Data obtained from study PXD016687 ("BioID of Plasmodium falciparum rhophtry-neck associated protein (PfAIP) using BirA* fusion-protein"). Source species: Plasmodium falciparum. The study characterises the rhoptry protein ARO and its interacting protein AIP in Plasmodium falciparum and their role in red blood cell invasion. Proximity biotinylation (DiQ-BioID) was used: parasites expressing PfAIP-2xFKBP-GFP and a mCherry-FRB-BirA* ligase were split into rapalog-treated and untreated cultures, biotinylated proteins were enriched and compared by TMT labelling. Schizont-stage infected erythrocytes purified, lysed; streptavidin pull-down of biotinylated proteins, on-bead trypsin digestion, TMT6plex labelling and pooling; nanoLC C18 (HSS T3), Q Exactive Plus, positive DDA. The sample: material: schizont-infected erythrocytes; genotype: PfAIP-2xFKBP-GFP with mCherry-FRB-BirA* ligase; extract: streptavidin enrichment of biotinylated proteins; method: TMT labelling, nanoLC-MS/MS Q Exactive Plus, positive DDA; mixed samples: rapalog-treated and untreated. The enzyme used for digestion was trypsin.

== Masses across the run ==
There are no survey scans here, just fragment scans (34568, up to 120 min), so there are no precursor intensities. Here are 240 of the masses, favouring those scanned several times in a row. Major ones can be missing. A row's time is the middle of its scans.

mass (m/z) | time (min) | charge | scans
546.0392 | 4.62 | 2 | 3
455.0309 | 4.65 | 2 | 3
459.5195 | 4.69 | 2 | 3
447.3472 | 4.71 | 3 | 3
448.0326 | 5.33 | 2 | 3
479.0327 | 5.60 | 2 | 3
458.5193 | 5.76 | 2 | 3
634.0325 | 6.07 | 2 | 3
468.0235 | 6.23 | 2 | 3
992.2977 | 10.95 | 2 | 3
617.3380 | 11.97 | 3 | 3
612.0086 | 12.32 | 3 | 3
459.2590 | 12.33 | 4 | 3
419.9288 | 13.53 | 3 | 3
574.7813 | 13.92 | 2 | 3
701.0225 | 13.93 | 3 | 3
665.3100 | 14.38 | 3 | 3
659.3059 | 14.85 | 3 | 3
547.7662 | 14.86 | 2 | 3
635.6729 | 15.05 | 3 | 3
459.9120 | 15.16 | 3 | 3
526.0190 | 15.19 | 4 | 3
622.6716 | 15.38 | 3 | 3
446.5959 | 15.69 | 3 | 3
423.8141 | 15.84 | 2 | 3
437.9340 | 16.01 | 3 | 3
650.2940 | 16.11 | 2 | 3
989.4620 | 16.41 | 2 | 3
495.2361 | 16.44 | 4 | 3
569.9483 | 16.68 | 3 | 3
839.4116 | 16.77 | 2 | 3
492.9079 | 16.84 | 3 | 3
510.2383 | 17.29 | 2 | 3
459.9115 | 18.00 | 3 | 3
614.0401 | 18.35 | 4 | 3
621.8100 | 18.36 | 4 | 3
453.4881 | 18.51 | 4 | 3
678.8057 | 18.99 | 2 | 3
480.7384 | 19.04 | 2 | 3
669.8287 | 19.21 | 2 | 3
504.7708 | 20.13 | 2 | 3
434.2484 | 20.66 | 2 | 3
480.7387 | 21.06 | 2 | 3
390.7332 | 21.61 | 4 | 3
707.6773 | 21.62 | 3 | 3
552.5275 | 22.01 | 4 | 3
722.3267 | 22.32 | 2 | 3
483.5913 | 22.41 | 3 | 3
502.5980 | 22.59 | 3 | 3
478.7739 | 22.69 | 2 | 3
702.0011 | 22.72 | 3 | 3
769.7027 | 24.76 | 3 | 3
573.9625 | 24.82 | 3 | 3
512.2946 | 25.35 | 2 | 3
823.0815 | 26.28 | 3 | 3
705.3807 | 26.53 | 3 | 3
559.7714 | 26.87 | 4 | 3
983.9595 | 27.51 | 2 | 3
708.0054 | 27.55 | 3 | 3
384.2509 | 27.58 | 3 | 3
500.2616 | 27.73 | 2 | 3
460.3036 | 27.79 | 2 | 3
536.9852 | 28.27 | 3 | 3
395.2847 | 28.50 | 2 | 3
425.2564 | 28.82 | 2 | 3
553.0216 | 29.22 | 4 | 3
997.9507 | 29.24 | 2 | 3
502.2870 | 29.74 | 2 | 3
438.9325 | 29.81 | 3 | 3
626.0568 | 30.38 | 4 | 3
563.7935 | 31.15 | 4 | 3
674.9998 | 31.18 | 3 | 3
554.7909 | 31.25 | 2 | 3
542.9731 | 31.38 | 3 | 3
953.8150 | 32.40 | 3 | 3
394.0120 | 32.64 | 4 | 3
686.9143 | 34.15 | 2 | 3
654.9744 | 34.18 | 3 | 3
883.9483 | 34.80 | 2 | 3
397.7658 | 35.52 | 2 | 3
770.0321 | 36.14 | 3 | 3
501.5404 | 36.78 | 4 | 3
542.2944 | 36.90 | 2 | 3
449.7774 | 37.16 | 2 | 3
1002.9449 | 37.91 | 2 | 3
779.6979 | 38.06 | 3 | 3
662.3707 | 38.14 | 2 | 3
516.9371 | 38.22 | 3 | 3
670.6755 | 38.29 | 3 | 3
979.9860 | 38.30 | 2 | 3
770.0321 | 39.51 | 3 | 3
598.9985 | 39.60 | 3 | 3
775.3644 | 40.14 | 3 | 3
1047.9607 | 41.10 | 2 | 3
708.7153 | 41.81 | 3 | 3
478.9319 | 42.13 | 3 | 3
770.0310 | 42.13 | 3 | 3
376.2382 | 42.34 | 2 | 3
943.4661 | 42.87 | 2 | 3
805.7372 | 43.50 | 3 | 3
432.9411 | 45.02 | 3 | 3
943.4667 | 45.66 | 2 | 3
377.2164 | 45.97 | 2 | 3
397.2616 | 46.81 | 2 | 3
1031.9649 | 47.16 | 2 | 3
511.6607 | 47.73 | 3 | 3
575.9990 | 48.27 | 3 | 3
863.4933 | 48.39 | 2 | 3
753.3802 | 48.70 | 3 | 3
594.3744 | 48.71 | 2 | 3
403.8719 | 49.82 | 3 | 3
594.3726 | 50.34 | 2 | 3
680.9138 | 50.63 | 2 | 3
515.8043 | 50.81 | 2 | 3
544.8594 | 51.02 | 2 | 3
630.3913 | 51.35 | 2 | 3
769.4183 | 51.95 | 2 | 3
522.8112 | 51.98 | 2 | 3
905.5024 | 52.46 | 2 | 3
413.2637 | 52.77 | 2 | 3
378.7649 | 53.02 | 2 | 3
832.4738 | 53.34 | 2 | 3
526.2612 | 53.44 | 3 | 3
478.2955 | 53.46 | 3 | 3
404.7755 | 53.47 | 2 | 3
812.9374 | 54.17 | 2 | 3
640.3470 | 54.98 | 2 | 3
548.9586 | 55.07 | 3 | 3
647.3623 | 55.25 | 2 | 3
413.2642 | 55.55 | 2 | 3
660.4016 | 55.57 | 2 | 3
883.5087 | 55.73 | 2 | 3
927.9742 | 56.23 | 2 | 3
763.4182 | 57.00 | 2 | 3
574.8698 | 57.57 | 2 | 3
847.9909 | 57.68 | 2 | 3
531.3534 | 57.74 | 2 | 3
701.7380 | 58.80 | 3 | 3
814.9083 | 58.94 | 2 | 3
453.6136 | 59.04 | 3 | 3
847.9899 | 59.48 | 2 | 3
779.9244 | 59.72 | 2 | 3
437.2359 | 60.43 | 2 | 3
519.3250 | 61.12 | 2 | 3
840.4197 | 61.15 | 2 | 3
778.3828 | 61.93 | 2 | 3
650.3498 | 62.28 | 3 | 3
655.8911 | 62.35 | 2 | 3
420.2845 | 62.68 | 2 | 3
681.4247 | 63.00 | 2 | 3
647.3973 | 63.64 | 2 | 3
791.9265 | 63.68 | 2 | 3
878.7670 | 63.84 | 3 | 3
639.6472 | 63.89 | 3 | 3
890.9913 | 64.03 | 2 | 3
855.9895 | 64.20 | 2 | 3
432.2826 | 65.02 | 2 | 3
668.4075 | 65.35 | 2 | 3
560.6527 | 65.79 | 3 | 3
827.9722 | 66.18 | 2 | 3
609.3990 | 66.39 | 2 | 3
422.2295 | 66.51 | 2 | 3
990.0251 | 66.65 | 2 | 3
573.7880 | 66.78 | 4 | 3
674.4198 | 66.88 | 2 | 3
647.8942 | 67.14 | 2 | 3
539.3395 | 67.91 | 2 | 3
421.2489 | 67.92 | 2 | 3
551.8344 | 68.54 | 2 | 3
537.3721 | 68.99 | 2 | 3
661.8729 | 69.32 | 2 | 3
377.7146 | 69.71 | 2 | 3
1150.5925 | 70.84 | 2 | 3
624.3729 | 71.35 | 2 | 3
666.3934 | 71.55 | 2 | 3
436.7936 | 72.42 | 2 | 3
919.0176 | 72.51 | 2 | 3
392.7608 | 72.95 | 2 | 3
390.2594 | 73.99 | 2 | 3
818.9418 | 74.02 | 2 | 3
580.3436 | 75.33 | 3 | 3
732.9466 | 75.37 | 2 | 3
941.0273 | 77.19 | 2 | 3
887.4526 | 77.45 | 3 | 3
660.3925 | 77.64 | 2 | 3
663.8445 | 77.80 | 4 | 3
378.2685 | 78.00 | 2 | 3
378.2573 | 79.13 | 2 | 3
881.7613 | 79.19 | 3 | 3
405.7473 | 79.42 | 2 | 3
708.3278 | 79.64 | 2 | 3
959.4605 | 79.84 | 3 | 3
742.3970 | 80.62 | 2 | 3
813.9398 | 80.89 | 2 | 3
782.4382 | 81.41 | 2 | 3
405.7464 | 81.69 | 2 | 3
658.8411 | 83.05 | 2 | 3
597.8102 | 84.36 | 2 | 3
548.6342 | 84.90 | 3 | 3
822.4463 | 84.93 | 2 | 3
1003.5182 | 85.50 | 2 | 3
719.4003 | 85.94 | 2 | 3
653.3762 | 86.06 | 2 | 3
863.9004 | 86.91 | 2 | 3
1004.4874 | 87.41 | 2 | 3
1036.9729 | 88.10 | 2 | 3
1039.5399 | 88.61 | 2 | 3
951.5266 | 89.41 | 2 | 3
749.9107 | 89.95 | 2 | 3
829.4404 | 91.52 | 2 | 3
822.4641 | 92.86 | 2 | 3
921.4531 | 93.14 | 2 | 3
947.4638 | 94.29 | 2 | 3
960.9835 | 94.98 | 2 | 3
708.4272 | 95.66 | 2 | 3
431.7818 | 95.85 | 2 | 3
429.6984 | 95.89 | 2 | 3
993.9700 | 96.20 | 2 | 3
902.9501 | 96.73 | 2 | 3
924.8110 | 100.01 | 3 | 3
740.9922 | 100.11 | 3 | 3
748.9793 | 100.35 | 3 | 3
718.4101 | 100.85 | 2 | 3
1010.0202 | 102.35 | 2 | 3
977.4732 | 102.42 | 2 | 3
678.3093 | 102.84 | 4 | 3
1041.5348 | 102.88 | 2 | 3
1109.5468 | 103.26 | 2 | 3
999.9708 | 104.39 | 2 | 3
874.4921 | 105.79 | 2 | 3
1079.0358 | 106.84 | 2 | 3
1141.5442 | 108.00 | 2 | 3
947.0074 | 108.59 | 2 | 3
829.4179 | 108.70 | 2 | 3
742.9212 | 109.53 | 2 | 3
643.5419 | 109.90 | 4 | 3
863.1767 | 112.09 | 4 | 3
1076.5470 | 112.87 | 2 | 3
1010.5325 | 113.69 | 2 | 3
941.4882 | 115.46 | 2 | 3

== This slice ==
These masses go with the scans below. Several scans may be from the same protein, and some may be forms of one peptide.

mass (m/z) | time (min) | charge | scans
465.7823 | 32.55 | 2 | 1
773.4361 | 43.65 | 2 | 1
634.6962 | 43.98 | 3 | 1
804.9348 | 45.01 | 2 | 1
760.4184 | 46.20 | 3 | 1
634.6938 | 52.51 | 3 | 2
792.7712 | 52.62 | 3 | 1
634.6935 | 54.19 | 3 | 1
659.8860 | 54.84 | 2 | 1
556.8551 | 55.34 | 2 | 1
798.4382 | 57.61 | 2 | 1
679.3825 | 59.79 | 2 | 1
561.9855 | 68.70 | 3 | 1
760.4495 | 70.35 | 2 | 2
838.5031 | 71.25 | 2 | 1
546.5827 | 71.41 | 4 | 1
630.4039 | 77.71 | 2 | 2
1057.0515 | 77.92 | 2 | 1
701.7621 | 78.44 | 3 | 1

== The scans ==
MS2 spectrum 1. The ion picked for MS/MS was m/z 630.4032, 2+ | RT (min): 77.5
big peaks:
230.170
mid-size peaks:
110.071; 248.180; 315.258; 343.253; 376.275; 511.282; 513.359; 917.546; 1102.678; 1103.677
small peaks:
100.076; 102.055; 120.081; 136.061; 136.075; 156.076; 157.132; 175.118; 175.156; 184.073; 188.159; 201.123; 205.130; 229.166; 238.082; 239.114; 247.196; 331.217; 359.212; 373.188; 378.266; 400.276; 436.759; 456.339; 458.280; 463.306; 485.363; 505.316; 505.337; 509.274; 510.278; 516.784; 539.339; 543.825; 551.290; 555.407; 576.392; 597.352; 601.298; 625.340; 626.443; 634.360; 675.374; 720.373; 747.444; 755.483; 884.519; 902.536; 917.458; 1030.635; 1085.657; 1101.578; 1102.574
Candidate peptides:
- (+229.16)-IGLIEEK(+229.16), likely, 70%
- (+229.16)-LGLIEEK(+229.16), unlikely, 30%
These differ only by I and L, which have the same mass.
Source protein: P-type sodium-transporting ATPase4 (ATP4, A0A143ZZK9)
Ions assigned (best match):
102.055 → E immonium
230.170 → intact tag
315.258 → a1
343.253 → b1
376.275 → y1
400.276 → b2
485.363 → a3
505.316 → y2
513.359 → b3
626.443 → b4
634.360 → y3
747.444 → y4
755.483 → b5
884.519 → b6
917.546 → y6

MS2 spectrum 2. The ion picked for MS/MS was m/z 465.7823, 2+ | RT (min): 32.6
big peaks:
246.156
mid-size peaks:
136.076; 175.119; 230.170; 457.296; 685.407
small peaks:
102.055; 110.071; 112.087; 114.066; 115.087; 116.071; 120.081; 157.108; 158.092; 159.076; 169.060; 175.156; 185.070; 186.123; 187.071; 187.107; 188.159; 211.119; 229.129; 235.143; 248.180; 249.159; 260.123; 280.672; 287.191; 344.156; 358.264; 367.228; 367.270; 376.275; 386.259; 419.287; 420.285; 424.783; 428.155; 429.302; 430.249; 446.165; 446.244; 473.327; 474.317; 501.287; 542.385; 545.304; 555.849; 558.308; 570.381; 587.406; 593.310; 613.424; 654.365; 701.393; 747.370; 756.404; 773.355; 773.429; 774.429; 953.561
Candidate peptides:
- (+229.16)-GVALDAR, confident, 99%
Source protein: 26S proteasome regulatory subunit RPN2, putative (PF3D7_1466300, Q8IKH3)
Ions assigned:
112.087 → R-NH3 immonium
157.108 → y1-H2O
158.092 → y1-NH3
159.076 → internal DA-CO
175.119 → y1
187.071 → internal DA
229.129 → y2-NH3
230.170 → intact tag
246.156 → y2
287.191 → b1
344.156 → y3-NH3
358.264 → a2
386.259 → b2
429.302 → a3
457.296 → b3
542.385 → a4
545.304 → y5
570.381 → b4
685.407 → b5

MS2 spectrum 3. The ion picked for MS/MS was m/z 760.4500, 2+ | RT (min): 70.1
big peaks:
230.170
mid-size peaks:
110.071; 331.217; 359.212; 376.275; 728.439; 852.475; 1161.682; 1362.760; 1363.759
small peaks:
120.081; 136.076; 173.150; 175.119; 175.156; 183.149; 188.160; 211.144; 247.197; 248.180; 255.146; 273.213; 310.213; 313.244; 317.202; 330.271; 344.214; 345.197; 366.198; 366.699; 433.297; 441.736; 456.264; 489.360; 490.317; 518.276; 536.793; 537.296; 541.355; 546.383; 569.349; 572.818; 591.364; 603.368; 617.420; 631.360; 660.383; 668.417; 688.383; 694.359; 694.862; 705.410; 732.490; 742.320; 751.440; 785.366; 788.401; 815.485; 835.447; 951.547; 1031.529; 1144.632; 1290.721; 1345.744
Candidate peptides:
- (+229.16)-EPIVFNTNK(+229.16), confident, 99%
Source protein: Signal peptide peptidase (SPP, C0KWV2)
Ions assigned:
120.081 → F immonium
230.170 → intact tag
310.213 → internal PIV
331.217 → a1
359.212 → b1
376.275 → y1
456.264 → b2
490.317 → y2
541.355 → a3
569.349 → b3
591.364 → y3
668.417 → b4
688.383 → y4-NH3
705.410 → y4
751.440 → parent-H2O++
815.485 → b5
835.447 → y5-NH3
852.475 → y5
951.547 → y6
1161.682 → y8

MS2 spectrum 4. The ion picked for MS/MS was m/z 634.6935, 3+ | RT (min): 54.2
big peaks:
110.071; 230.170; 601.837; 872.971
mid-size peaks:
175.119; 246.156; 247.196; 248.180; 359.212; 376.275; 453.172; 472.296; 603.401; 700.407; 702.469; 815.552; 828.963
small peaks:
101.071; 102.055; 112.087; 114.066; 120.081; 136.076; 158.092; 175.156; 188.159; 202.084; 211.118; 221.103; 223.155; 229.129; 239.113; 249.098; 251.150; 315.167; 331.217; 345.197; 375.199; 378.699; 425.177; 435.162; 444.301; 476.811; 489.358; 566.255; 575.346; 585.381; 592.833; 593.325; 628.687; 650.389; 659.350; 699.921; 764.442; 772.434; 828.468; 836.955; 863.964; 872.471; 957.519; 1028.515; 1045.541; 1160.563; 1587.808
Candidate peptides:
- (+229.16)-ELIN(+0.98)QNK(+229.16)VEEAR, confident, 99%
Source protein: Uncharacterized protein (PF3D7_1404900, Q8IM45)
Ions assigned:
101.071 → Q immonium
102.055 → E immonium
112.087 → R-NH3 immonium
158.092 → y1-NH3
175.119 → y1
229.129 → y2-NH3
230.170 → intact tag
246.156 → y2
331.217 → a1
359.212 → b1
375.199 → y3
444.301 → a2
472.296 → b2
585.381 → b3
592.833 → y8-H2O++
593.325 → y8-NH3++
601.837 → y8++
628.687 → parent-H2O+++
650.389 → b7++
659.350 → y9++
699.921 → b8++
700.407 → b4
764.442 → b9++
772.434 → y11++
828.468 → b5
828.963 → b10++

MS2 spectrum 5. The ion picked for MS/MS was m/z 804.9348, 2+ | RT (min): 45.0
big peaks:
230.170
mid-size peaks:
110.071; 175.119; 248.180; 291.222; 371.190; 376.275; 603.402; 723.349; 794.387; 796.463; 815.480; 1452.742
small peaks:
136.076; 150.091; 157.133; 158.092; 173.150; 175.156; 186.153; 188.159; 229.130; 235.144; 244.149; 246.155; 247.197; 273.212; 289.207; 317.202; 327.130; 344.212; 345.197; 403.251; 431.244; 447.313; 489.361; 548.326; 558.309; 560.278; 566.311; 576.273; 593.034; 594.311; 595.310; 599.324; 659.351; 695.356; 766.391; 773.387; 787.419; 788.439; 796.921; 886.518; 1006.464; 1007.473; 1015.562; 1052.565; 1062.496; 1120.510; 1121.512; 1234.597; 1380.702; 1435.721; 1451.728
Candidate peptides:
- (+229.16)-SNYEAPDNIK(+229.16), confident, 99%
Source protein: Mitochondrial acidic protein MAM33, putative (PF3D7_1434800, Q8ILB6)
Ions assigned:
136.076 → Y immonium
230.170 → intact tag
289.207 → a1
317.202 → b1
327.130 → internal PDN
376.275 → y1
403.251 → a2
431.244 → b2
489.361 → y2
566.311 → a3
594.311 → b3
603.402 → y3
695.356 → a4
723.349 → b4
766.391 → a5
794.387 → b5
815.480 → y5
886.518 → y6
1006.464 → b7
1015.562 → y7
1120.510 → b8

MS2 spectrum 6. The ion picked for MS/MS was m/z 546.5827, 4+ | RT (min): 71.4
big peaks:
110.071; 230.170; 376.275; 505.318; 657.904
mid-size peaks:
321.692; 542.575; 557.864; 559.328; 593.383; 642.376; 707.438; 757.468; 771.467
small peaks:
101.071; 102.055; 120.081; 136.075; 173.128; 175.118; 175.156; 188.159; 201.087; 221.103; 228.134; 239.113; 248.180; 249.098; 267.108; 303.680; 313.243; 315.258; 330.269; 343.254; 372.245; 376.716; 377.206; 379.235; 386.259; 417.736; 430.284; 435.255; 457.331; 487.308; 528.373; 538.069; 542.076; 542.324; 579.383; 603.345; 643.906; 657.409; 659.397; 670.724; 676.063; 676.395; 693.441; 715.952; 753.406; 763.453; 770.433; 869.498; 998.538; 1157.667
Candidate peptides:
- (+229.16)-LSEVVK(+229.16)AEVQHEK(+229.16), confident, 99%
Source protein: Mitochondrial acidic protein MAM33, putative (PF3D7_1434800, Q8ILB6)
Ions assigned:
101.071 → Q immonium
102.055 → E immonium
110.071 → H immonium
201.087 → internal AE
228.134 → internal VQ
230.170 → intact tag
239.113 → internal HE-CO
249.098 → internal HE-H2O
267.108 → internal HE
315.258 → a1
321.692 → y3++
343.254 → b1
376.275 → y1
376.716 → y4-H2O++
377.206 → y4-NH3++
430.284 → b2
435.255 → y5++
457.331 → internal VK(+229.16)
487.308 → y2-H2O
505.318 → y2
528.373 → internal VK(+229.16)A
542.076 → parent-H2O++++
542.324 → y10+++
557.864 → b6++
559.328 → b3
593.383 → b7++
603.345 → b12+++
642.376 → y3
657.409 → internal VK(+229.16)AE
657.904 → b8++
707.438 → b9++
753.406 → y4-NH3
757.468 → b5
763.453 → y9++
770.433 → y4
771.467 → b10++
869.498 → y5
998.538 → y6

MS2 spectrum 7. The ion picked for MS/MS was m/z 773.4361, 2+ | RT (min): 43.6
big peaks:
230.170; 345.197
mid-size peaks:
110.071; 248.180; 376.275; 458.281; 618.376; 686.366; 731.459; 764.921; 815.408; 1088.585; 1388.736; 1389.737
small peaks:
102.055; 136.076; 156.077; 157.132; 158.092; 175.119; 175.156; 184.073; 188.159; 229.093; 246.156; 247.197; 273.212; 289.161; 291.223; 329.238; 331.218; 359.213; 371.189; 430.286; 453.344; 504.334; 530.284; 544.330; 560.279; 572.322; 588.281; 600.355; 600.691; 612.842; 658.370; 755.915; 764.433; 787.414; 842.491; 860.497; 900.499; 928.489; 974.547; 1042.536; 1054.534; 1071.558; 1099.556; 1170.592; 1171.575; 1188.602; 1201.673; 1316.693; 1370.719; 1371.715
Candidate peptides:
- (+229.16)-DINNEINQK(+229.16), confident, 99%
Source protein: 26S proteasome regulatory subunit RPN2, putative (PF3D7_1466300, Q8IKH3)
Ions assigned:
102.055 → E immonium
229.093 → internal NN
230.170 → intact tag
345.197 → b1
376.275 → y1
430.286 → a2
458.281 → b2
504.334 → y2
544.330 → a3
572.322 → b3
618.376 → y3
658.370 → a4
686.366 → b4
731.459 → y4
764.433 → parent-H2O++
764.921 → parent-NH3++
787.414 → a5
815.408 → b5
842.491 → y5-H2O
860.497 → y5
900.499 → a6
928.489 → b6
974.547 → y6
1042.536 → b7
1071.558 → y7-NH3
1088.585 → y7
1170.592 → b8
1201.673 → y8

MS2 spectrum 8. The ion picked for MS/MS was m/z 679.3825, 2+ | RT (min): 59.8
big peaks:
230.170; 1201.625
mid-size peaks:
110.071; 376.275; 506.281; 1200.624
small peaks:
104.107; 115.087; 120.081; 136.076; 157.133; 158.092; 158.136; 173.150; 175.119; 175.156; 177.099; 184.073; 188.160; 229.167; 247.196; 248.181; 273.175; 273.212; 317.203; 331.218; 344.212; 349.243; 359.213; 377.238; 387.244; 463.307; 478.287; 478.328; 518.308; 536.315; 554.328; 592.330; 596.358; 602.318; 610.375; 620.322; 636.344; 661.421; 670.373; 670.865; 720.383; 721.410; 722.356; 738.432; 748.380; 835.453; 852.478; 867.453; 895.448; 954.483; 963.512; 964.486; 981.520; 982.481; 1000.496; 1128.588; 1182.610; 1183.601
Candidate peptides:
- (+229.16)-FENQFSK(+229.16), confident, 99%
Source protein: 26S proteasome regulatory subunit RPN2, putative (PF3D7_1466300, Q8IKH3)
Ions assigned:
120.081 → F immonium
230.170 → intact tag
349.243 → a1
376.275 → y1
377.238 → b1
463.307 → y2
478.287 → a2
506.281 → b2
592.330 → a3
602.318 → b3-H2O
610.375 → y3
620.322 → b3
670.373 → parent-H2O++
670.865 → parent-NH3++
720.383 → a4
721.410 → y4-NH3
738.432 → y4
748.380 → b4
835.453 → y5-NH3
852.478 → y5
867.453 → a5
895.448 → b5
954.483 → a6
963.512 → y6-H2O
981.520 → y6
982.481 → b6

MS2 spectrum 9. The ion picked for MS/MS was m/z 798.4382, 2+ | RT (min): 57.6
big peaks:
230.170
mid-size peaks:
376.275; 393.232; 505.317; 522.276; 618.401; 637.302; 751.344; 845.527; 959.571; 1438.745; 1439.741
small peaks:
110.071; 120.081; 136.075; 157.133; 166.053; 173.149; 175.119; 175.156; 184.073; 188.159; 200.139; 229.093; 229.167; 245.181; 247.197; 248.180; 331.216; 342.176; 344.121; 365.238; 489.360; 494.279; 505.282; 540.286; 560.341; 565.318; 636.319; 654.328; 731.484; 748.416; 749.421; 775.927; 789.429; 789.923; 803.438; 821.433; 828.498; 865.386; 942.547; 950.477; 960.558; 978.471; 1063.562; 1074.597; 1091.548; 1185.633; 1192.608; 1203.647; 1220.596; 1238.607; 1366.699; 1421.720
Candidate peptides:
- (+229.16)-YEN(+0.98)NNIIEK(+229.16), probable, 85%
- (+229.16)-YENN(+0.98)NIIEK(+229.16), unlikely, 15%
These differ only in where the modification sits.
Source protein: Histone-arginine methyltransferase CARM1, putative (PF3D7_0811500, A0A5K1K956)
Ions assigned (best match):
136.075 → Y immonium
229.093 → internal NN
230.170 → intact tag
342.176 → internal NNI
344.121 → internal N(+0.98)NN
365.238 → a1
376.275 → y1
393.232 → b1
494.279 → a2
505.317 → y2
522.276 → b2
618.401 → y3
637.302 → b3
731.484 → y4
751.344 → b4
789.429 → parent-H2O++
789.923 → parent-NH3++
828.498 → y5-NH3
845.527 → y5
865.386 → b5
942.547 → y6-NH3
950.477 → a6
959.571 → y6
978.471 → b6
1063.562 → a7
1074.597 → y7
1091.548 → b7
1185.633 → y8-H2O
1192.608 → a8
1203.647 → y8
1220.596 → b8

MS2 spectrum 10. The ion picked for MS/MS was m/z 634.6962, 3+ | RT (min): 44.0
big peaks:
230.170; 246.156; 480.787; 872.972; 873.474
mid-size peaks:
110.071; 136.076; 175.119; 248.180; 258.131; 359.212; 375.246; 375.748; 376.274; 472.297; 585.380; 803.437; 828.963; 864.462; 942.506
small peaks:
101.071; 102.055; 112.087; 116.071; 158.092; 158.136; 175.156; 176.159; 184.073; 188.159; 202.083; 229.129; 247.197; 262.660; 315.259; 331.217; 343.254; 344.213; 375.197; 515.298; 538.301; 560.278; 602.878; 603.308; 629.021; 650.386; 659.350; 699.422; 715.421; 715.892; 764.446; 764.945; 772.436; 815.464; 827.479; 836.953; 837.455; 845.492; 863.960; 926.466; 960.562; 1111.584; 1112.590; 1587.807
The same precursor as scan 4, but 10 min earlier. A modification may sit on another residue here, which would move the fragments between the two sites. Shared peaks include scan 4's b7++, b9++, b10++, y1, y2, y3, y9++ and y11++.
Candidate peptides:
- (+229.16)-ELINQN(+0.98)K(+229.16)VEEAR, confident, 99%
Source protein: Uncharacterized protein (PF3D7_1404900, Q8IM45)
Ions assigned:
101.071 → Q immonium
102.055 → E immonium
112.087 → R-NH3 immonium
158.092 → y1-NH3
175.119 → y1
229.129 → y2-NH3
230.170 → intact tag
246.156 → y2
331.217 → a1
359.212 → b1
375.197 → y3
472.297 → b2
480.787 → y6++
538.301 → y7++
585.380 → b3
603.308 → y5
629.021 → parent-NH3+++
650.386 → b7++
659.350 → y9++
699.422 → b4
715.421 → internal K(+229.16)VEE
715.892 → y10++
764.446 → b9++
764.945 → b9++ isotope
772.436 → y11++
827.479 → b5
828.963 → b10++
942.506 → b6
960.562 → y6

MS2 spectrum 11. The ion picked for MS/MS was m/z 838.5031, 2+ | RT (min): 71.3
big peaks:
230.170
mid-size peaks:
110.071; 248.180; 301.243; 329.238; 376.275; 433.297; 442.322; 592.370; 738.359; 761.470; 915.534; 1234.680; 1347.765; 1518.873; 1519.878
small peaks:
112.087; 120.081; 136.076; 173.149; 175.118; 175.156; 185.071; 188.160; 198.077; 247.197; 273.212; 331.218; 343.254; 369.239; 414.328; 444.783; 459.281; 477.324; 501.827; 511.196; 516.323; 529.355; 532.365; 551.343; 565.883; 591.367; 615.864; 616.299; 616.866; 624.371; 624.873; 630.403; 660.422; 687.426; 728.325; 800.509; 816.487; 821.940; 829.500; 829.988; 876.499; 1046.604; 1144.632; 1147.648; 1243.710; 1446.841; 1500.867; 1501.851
Candidate peptides:
- (+229.16)-VISTGLDTQVGK(+229.16), confident, 99%
Source protein: P-type sodium-transporting ATPase4 (ATP4, A0A143ZZK9)
Ions assigned:
230.170 → intact tag
301.243 → a1
329.238 → b1
376.275 → y1
414.328 → a2
433.297 → y2
442.322 → b2
529.355 → b3
532.365 → y3
630.403 → b4
660.422 → y4
687.426 → b5
761.470 → y5
800.509 → b6
829.500 → parent-H2O++
829.988 → parent-NH3++
876.499 → y6
915.534 → b7
1046.604 → y8
1144.632 → b9
1147.648 → y9
1234.680 → y10
1243.710 → b10
1347.765 → y11

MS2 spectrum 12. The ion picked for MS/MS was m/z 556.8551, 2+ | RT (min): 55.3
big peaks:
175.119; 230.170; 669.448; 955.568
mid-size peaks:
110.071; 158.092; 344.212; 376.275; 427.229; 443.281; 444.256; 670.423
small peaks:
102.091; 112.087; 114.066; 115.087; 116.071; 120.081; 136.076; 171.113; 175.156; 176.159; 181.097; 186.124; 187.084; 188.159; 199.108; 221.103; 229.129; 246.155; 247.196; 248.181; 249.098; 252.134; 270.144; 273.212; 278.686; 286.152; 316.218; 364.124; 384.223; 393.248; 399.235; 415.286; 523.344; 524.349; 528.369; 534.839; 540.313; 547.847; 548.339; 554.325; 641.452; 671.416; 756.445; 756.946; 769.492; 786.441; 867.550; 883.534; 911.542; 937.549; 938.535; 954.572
Candidate peptides:
- (+229.16)-NVILPTAR, probable, 95%
Source protein: Endoplasmic reticulum-resident calcium binding protein (ERC, Q8IIR7)
Ions assigned:
112.087 → R-NH3 immonium
158.092 → y1-NH3
171.113 → internal PT-CO
175.119 → y1
181.097 → internal PT-H2O
199.108 → internal PT
229.129 → y2-NH3
230.170 → intact tag
246.155 → y2
252.134 → internal PTA-H2O
270.144 → internal PTA
316.218 → a1
344.212 → b1
415.286 → a2
427.229 → y4-NH3
443.281 → b2
444.256 → y4
528.369 → a3
540.313 → y5-NH3
547.847 → parent-H2O++
548.339 → parent-NH3++
641.452 → a4
669.448 → b4
670.423 → y6
769.492 → y7
867.550 → b6

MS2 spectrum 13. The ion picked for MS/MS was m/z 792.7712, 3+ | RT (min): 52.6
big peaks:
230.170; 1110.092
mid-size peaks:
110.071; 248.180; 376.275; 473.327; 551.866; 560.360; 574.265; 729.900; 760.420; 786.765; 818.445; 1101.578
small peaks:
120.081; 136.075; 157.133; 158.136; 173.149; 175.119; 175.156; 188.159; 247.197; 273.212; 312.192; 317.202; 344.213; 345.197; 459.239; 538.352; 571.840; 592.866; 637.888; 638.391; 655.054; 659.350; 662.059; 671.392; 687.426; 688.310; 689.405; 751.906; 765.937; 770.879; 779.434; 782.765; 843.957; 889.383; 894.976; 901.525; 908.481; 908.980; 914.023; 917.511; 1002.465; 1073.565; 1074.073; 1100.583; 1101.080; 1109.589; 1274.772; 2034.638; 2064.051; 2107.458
Candidate peptides:
- (+229.16)-NDDNNSIVK(+229.16)VEESPK(+229.16) at M+1, confident, 99%
Source protein: P-type sodium-transporting ATPase4 (ATP4, A0A143ZZK9)
Ions assigned:
230.170 → intact tag
344.213 → b1
376.275 → y1
459.239 → b2
473.327 → y2
560.360 → y3
574.265 → b3
637.888 → y7++
638.391 → y7++ isotope
671.392 → y4-H2O
687.426 → y8++
688.310 → b4
689.405 → y4
729.900 → b9++
779.434 → b10++
786.765 → parent-NH3+++
818.445 → y5
843.957 → b11++
889.383 → b6
901.525 → y12++
908.481 → b12++
908.980 → b12++ isotope
917.511 → y6
1002.465 → b7
1274.772 → y7

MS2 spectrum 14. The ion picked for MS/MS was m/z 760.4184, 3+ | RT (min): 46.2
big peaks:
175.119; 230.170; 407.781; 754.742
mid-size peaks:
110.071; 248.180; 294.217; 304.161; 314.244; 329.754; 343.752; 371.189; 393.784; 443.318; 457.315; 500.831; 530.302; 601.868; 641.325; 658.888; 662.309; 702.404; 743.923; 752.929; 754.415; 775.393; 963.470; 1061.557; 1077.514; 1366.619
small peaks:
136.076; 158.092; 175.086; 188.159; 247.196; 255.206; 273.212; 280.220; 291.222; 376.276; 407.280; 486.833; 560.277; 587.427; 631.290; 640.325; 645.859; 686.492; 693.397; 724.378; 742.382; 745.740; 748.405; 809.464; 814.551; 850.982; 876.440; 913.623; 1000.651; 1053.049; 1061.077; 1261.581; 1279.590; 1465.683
Candidate peptides:
- (+229.16)-K(+229.16)VQVSW(+15.99)NSTITQEER, probable, 90%
Source protein: P-type sodium-transporting ATPase4 (ATP4, A0A143ZZK9)
Ions assigned:
158.092 → y1-NH3
175.119 → y1
230.170 → intact tag
294.217 → b1++
304.161 → y2
343.752 → b2++
407.781 → b3++
457.315 → b4++
500.831 → b5++
587.427 → b1
601.868 → b6++
631.290 → y10-H2O++
658.888 → b7++
662.309 → y5
686.492 → b2
693.397 → b8-H2O++
702.404 → b8++
743.923 → b9-H2O++
752.929 → b9++
754.415 → parent-H2O+++
754.742 → parent-NH3+++
775.393 → y6
809.464 → b10++
814.551 → b3
850.982 → b11-H2O++
876.440 → y7
913.623 → b4
963.470 → y8
1000.651 → b5
1077.514 → y9
1261.581 → y10-H2O
1279.590 → y10
1366.619 → y11
1465.683 → y12

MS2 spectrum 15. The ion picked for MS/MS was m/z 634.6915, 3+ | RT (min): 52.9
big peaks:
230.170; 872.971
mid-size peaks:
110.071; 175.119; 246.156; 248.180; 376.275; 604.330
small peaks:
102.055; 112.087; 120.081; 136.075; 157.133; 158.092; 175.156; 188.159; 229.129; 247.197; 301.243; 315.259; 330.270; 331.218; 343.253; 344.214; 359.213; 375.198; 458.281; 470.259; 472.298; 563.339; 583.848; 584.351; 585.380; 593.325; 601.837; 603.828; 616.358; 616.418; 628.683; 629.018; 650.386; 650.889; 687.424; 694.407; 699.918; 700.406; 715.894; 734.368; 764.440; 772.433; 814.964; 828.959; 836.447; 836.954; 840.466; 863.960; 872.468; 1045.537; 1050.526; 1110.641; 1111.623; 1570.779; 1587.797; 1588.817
The same precursor as scan 4. Recurring here: scan 4's b8++, b9++, b10++, y1, y2, y3, y8++ and y11++.
Candidate peptides:
- (+229.16)-ELIN(+0.98)QNK(+229.16)VEEAR, probable, 90%
Source protein: Uncharacterized protein (PF3D7_1404900, Q8IM45)
Ions assigned:
102.055 → E immonium
112.087 → R-NH3 immonium
158.092 → y1-NH3
175.119 → y1
229.129 → y2-NH3
230.170 → intact tag
246.156 → y2
331.218 → a1
359.213 → b1
375.198 → y3
470.259 → internal LIN(+0.98)Q
472.298 → b2
585.380 → b3
593.325 → y8-NH3++
601.837 → y8++
629.018 → parent-NH3+++
650.386 → b7++
650.889 → b7++ isotope
699.918 → b8++
700.406 → b4
715.894 → y10++
764.440 → b9++
772.433 → y11++
828.959 → b10++

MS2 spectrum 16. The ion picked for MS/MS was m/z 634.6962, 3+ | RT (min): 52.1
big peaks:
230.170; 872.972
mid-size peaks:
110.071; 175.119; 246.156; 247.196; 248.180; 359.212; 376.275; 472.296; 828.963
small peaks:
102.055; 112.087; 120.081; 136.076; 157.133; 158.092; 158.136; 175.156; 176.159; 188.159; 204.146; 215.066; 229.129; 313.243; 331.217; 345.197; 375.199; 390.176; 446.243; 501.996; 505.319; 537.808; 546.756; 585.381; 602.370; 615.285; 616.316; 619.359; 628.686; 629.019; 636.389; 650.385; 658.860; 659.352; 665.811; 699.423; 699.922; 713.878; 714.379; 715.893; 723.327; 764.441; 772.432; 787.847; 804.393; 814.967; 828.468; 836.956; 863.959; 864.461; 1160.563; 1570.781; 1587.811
The same precursor as scan 10, but 8 min later. A modification may sit on another residue here, which would move the fragments between the two sites. Shared peaks include that scan's b9++, b10++, y1, y2, y3, y9++, y10++ and y11++.
Candidate peptides:
- (+229.16)-ELINQ(+0.98)NK(+229.16)VEEAR, probable, 95%
Source protein: Uncharacterized protein (PF3D7_1404900, Q8IM45)
Ions assigned:
102.055 → E immonium
112.087 → R-NH3 immonium
158.092 → y1-NH3
175.119 → y1
229.129 → y2-NH3
230.170 → intact tag
246.156 → y2
331.217 → a1
359.212 → b1
375.199 → y3
472.296 → b2
537.808 → y7++
585.381 → b3
628.686 → parent-H2O+++
629.019 → parent-NH3+++
650.385 → b7++
659.352 → y9++
699.423 → b4
699.922 → b8++
715.893 → y10++
764.441 → b9++
772.432 → y11++
828.468 → b5
828.963 → b10++

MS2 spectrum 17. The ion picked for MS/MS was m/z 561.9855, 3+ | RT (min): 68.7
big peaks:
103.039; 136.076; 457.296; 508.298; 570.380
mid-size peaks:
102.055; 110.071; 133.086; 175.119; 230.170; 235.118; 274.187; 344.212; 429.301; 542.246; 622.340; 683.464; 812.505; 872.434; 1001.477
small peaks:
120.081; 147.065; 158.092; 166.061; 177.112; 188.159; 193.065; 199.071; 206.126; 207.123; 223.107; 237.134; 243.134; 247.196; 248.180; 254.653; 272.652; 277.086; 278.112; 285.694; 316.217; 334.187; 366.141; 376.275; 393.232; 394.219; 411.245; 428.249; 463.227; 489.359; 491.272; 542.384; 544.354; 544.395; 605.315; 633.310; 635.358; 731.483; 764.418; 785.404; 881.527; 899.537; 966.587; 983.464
Candidate peptides:
- (+229.16)-NLLIESYNPHVR, confident, 99%
Source protein: 26S proteasome regulatory subunit RPN2, putative (PF3D7_1466300, Q8IKH3)
Ions assigned:
102.055 → E immonium
110.071 → H immonium
136.076 → Y immonium
158.092 → y1-NH3
175.119 → y1
206.126 → y3++
207.123 → internal PH-CO
230.170 → intact tag
235.118 → internal PH
237.134 → internal HV
243.134 → internal IE
254.653 → y4++
274.187 → y2
278.112 → internal YN
316.217 → a1
334.187 → internal PHV
344.212 → b1
393.232 → y3-H2O
394.219 → y3-NH3
411.245 → y3
429.301 → a2
457.296 → b2
491.272 → y4-NH3
508.298 → y4
542.384 → a3
570.380 → b3
605.315 → y5-NH3
622.340 → y5
683.464 → b4
785.404 → y6
812.505 → b5
872.434 → y7
881.527 → b6-H2O
899.537 → b6
983.464 → y8-H2O
1001.477 → y8

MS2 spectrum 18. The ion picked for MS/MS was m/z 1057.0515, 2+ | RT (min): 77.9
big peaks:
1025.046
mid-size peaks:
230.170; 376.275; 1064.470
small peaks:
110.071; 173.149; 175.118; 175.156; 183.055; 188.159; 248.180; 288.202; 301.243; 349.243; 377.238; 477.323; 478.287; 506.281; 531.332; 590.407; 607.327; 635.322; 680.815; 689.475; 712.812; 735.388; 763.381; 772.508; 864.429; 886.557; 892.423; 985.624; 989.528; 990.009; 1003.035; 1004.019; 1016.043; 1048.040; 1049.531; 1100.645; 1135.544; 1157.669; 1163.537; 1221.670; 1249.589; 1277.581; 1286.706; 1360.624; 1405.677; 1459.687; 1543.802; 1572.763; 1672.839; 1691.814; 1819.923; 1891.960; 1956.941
Candidate peptides:
- (+229.16)-FEEQEGDVNM(+15.99)VLTK(+229.16), confident, 99%
Source protein: Mitochondrial acidic protein MAM33, putative (PF3D7_1434800, Q8ILB6)
Ions assigned:
230.170 → intact tag
349.243 → a1
376.275 → y1
377.238 → b1
477.323 → y2
478.287 → a2
506.281 → b2
590.407 → y3
607.327 → a3
635.322 → b3
689.475 → y4
735.388 → a4
763.381 → b4
772.508 → y5-CH4SO
864.429 → a5
886.557 → y6-CH4SO
892.423 → b5
985.624 → y7-CH4SO
1025.046 → parent-CH4SO++
1048.040 → parent-H2O++
1064.470 → b7
1100.645 → y8-CH4SO
1135.544 → a8
1157.669 → y9-CH4SO
1163.537 → b8
1221.670 → y9
1249.589 → a9
1277.581 → b9
1286.706 → y10-CH4SO
1360.624 → b10-CH4SO
1459.687 → b11-CH4SO
1572.763 → b12-CH4SO

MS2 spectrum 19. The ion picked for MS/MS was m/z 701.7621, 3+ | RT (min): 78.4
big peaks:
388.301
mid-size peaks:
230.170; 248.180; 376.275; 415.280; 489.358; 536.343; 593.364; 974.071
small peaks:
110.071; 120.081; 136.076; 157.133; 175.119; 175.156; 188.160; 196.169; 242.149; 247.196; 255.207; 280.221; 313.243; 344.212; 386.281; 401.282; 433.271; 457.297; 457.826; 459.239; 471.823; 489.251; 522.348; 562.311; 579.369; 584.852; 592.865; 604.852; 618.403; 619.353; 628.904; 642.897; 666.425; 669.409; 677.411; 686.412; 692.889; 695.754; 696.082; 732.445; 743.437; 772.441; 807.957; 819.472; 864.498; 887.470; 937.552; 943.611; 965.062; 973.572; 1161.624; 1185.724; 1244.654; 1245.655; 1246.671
Candidate peptides:
- (+229.16)-K(+229.16)LEIENVSNEIK(+229.16), confident, 99%
Source protein: Uncharacterized protein MAL13P1.304 (MAL13P1.304, Q8ID94)
Ions assigned:
230.170 → intact tag
376.275 → y1
415.280 → b3++
471.823 → b4++
489.358 → y2
536.343 → b5++
584.852 → b6-NH3++
593.364 → b6++
618.403 → y3
642.897 → b7++
677.411 → b8-H2O++
686.412 → b8++
695.754 → parent-H2O+++
696.082 → parent-NH3+++
732.445 → y4
743.437 → b9++
807.957 → b10++
819.472 → y5
864.498 → b11++
1161.624 → y8
1185.724 → b6

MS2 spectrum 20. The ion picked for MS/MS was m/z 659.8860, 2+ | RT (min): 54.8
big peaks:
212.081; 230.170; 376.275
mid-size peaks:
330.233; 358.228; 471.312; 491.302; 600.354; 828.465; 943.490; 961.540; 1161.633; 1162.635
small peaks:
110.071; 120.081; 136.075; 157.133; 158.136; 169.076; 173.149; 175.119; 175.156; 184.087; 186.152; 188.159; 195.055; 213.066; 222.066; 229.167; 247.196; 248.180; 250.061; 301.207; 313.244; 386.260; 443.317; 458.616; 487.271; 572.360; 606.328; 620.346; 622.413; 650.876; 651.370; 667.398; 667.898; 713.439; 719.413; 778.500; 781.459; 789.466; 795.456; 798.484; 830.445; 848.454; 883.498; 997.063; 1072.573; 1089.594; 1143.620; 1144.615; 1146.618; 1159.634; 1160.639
Candidate peptides:
- (+229.16)-QLEIDDK(+229.16), probable, 85%
Source protein: Signal peptide peptidase (SPP, C0KWV2)
Ions assigned:
230.170 → intact tag
330.233 → a1
358.228 → b1
376.275 → y1
443.317 → a2
471.312 → b2
491.302 → y2
572.360 → a3
600.354 → b3
606.328 → y3
650.876 → parent-H2O++
651.370 → parent-NH3++
713.439 → b4
719.413 → y4
828.465 → b5
830.445 → y5-H2O
848.454 → y5
943.490 → b6
961.540 → y6

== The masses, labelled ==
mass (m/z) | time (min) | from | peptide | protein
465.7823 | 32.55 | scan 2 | (+229.16)-GVALDAR | 26S proteasome regulatory subunit RPN2, putative (Q8IKH3)
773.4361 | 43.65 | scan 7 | (+229.16)-DINNEINQK(+229.16) | 26S proteasome regulatory subunit RPN2, putative (Q8IKH3)
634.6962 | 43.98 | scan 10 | (+229.16)-ELINQN(+0.98)K(+229.16)VEEAR | Uncharacterized protein (Q8IM45)
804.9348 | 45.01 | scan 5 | (+229.16)-SNYEAPDNIK(+229.16) | Mitochondrial acidic protein MAM33, putative (Q8ILB6)
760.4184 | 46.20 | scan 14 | (+229.16)-K(+229.16)VQVSW(+15.99)NSTITQEER | ATP4
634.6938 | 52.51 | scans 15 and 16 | (+229.16)-ELINQ(+0.98)NK(+229.16)VEEAR | Uncharacterized protein (Q8IM45)
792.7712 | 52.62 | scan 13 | (+229.16)-NDDNNSIVK(+229.16)VEESPK(+229.16) at M+1 | ATP4
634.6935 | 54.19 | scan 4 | (+229.16)-ELIN(+0.98)QNK(+229.16)VEEAR | Uncharacterized protein (Q8IM45)
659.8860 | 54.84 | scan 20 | (+229.16)-QLEIDDK(+229.16) | SPP
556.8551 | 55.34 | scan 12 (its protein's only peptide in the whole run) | (+229.16)-NVILPTAR | ERC (rests on one peptide)
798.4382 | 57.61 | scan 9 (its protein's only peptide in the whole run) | (+229.16)-YEN(+0.98)NNIIEK(+229.16) (site uncertain) | Histone-arginine methyltransferase CARM1, putative (A0A5K1K956) (rests on one peptide)
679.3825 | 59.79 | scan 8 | (+229.16)-FENQFSK(+229.16) | 26S proteasome regulatory subunit RPN2, putative (Q8IKH3)
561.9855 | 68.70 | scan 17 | (+229.16)-NLLIESYNPHVR | 26S proteasome regulatory subunit RPN2, putative (Q8IKH3)
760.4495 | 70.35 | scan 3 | (+229.16)-EPIVFNTNK(+229.16) | SPP
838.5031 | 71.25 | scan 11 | (+229.16)-VISTGLDTQVGK(+229.16) | ATP4
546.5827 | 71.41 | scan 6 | (+229.16)-LSEVVK(+229.16)AEVQHEK(+229.16) | Mitochondrial acidic protein MAM33, putative (Q8ILB6)
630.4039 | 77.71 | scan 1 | (+229.16)-IGLIEEK(+229.16) (I or L uncertain) | ATP4
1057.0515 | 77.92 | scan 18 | (+229.16)-FEEQEGDVNM(+15.99)VLTK(+229.16) | Mitochondrial acidic protein MAM33, putative (Q8ILB6)
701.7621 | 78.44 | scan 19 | (+229.16)-K(+229.16)LEIENVSNEIK(+229.16) | MAL13P1.304

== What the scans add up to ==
- Scans 1, 11, 13 and 14: 4 peptides of P-type sodium-transporting ATPase4 (ATP4, A0A143ZZK9). These scans cover residues 98-112, 322-333, 673-687 and 789-795 of its 1264 residues.
- Scans 2, 7, 8 and 17: 4 peptides of 26S proteasome regulatory subunit RPN2, putative (PF3D7_1466300, Q8IKH3). These scans cover residues 3-9, 176-184, 207-213 and 792-803 of its 1172 residues.
- Scans 3 and 20: 2 peptides of Signal peptide peptidase (SPP, C0KWV2). These scans cover residues 67-73 and 161-169 of its 412 residues.
- Scans 5, 6 and 18: 3 peptides of Mitochondrial acidic protein MAM33, putative (PF3D7_1434800, Q8ILB6). These scans cover residues 69-91 and 101-114 of its 252 residues.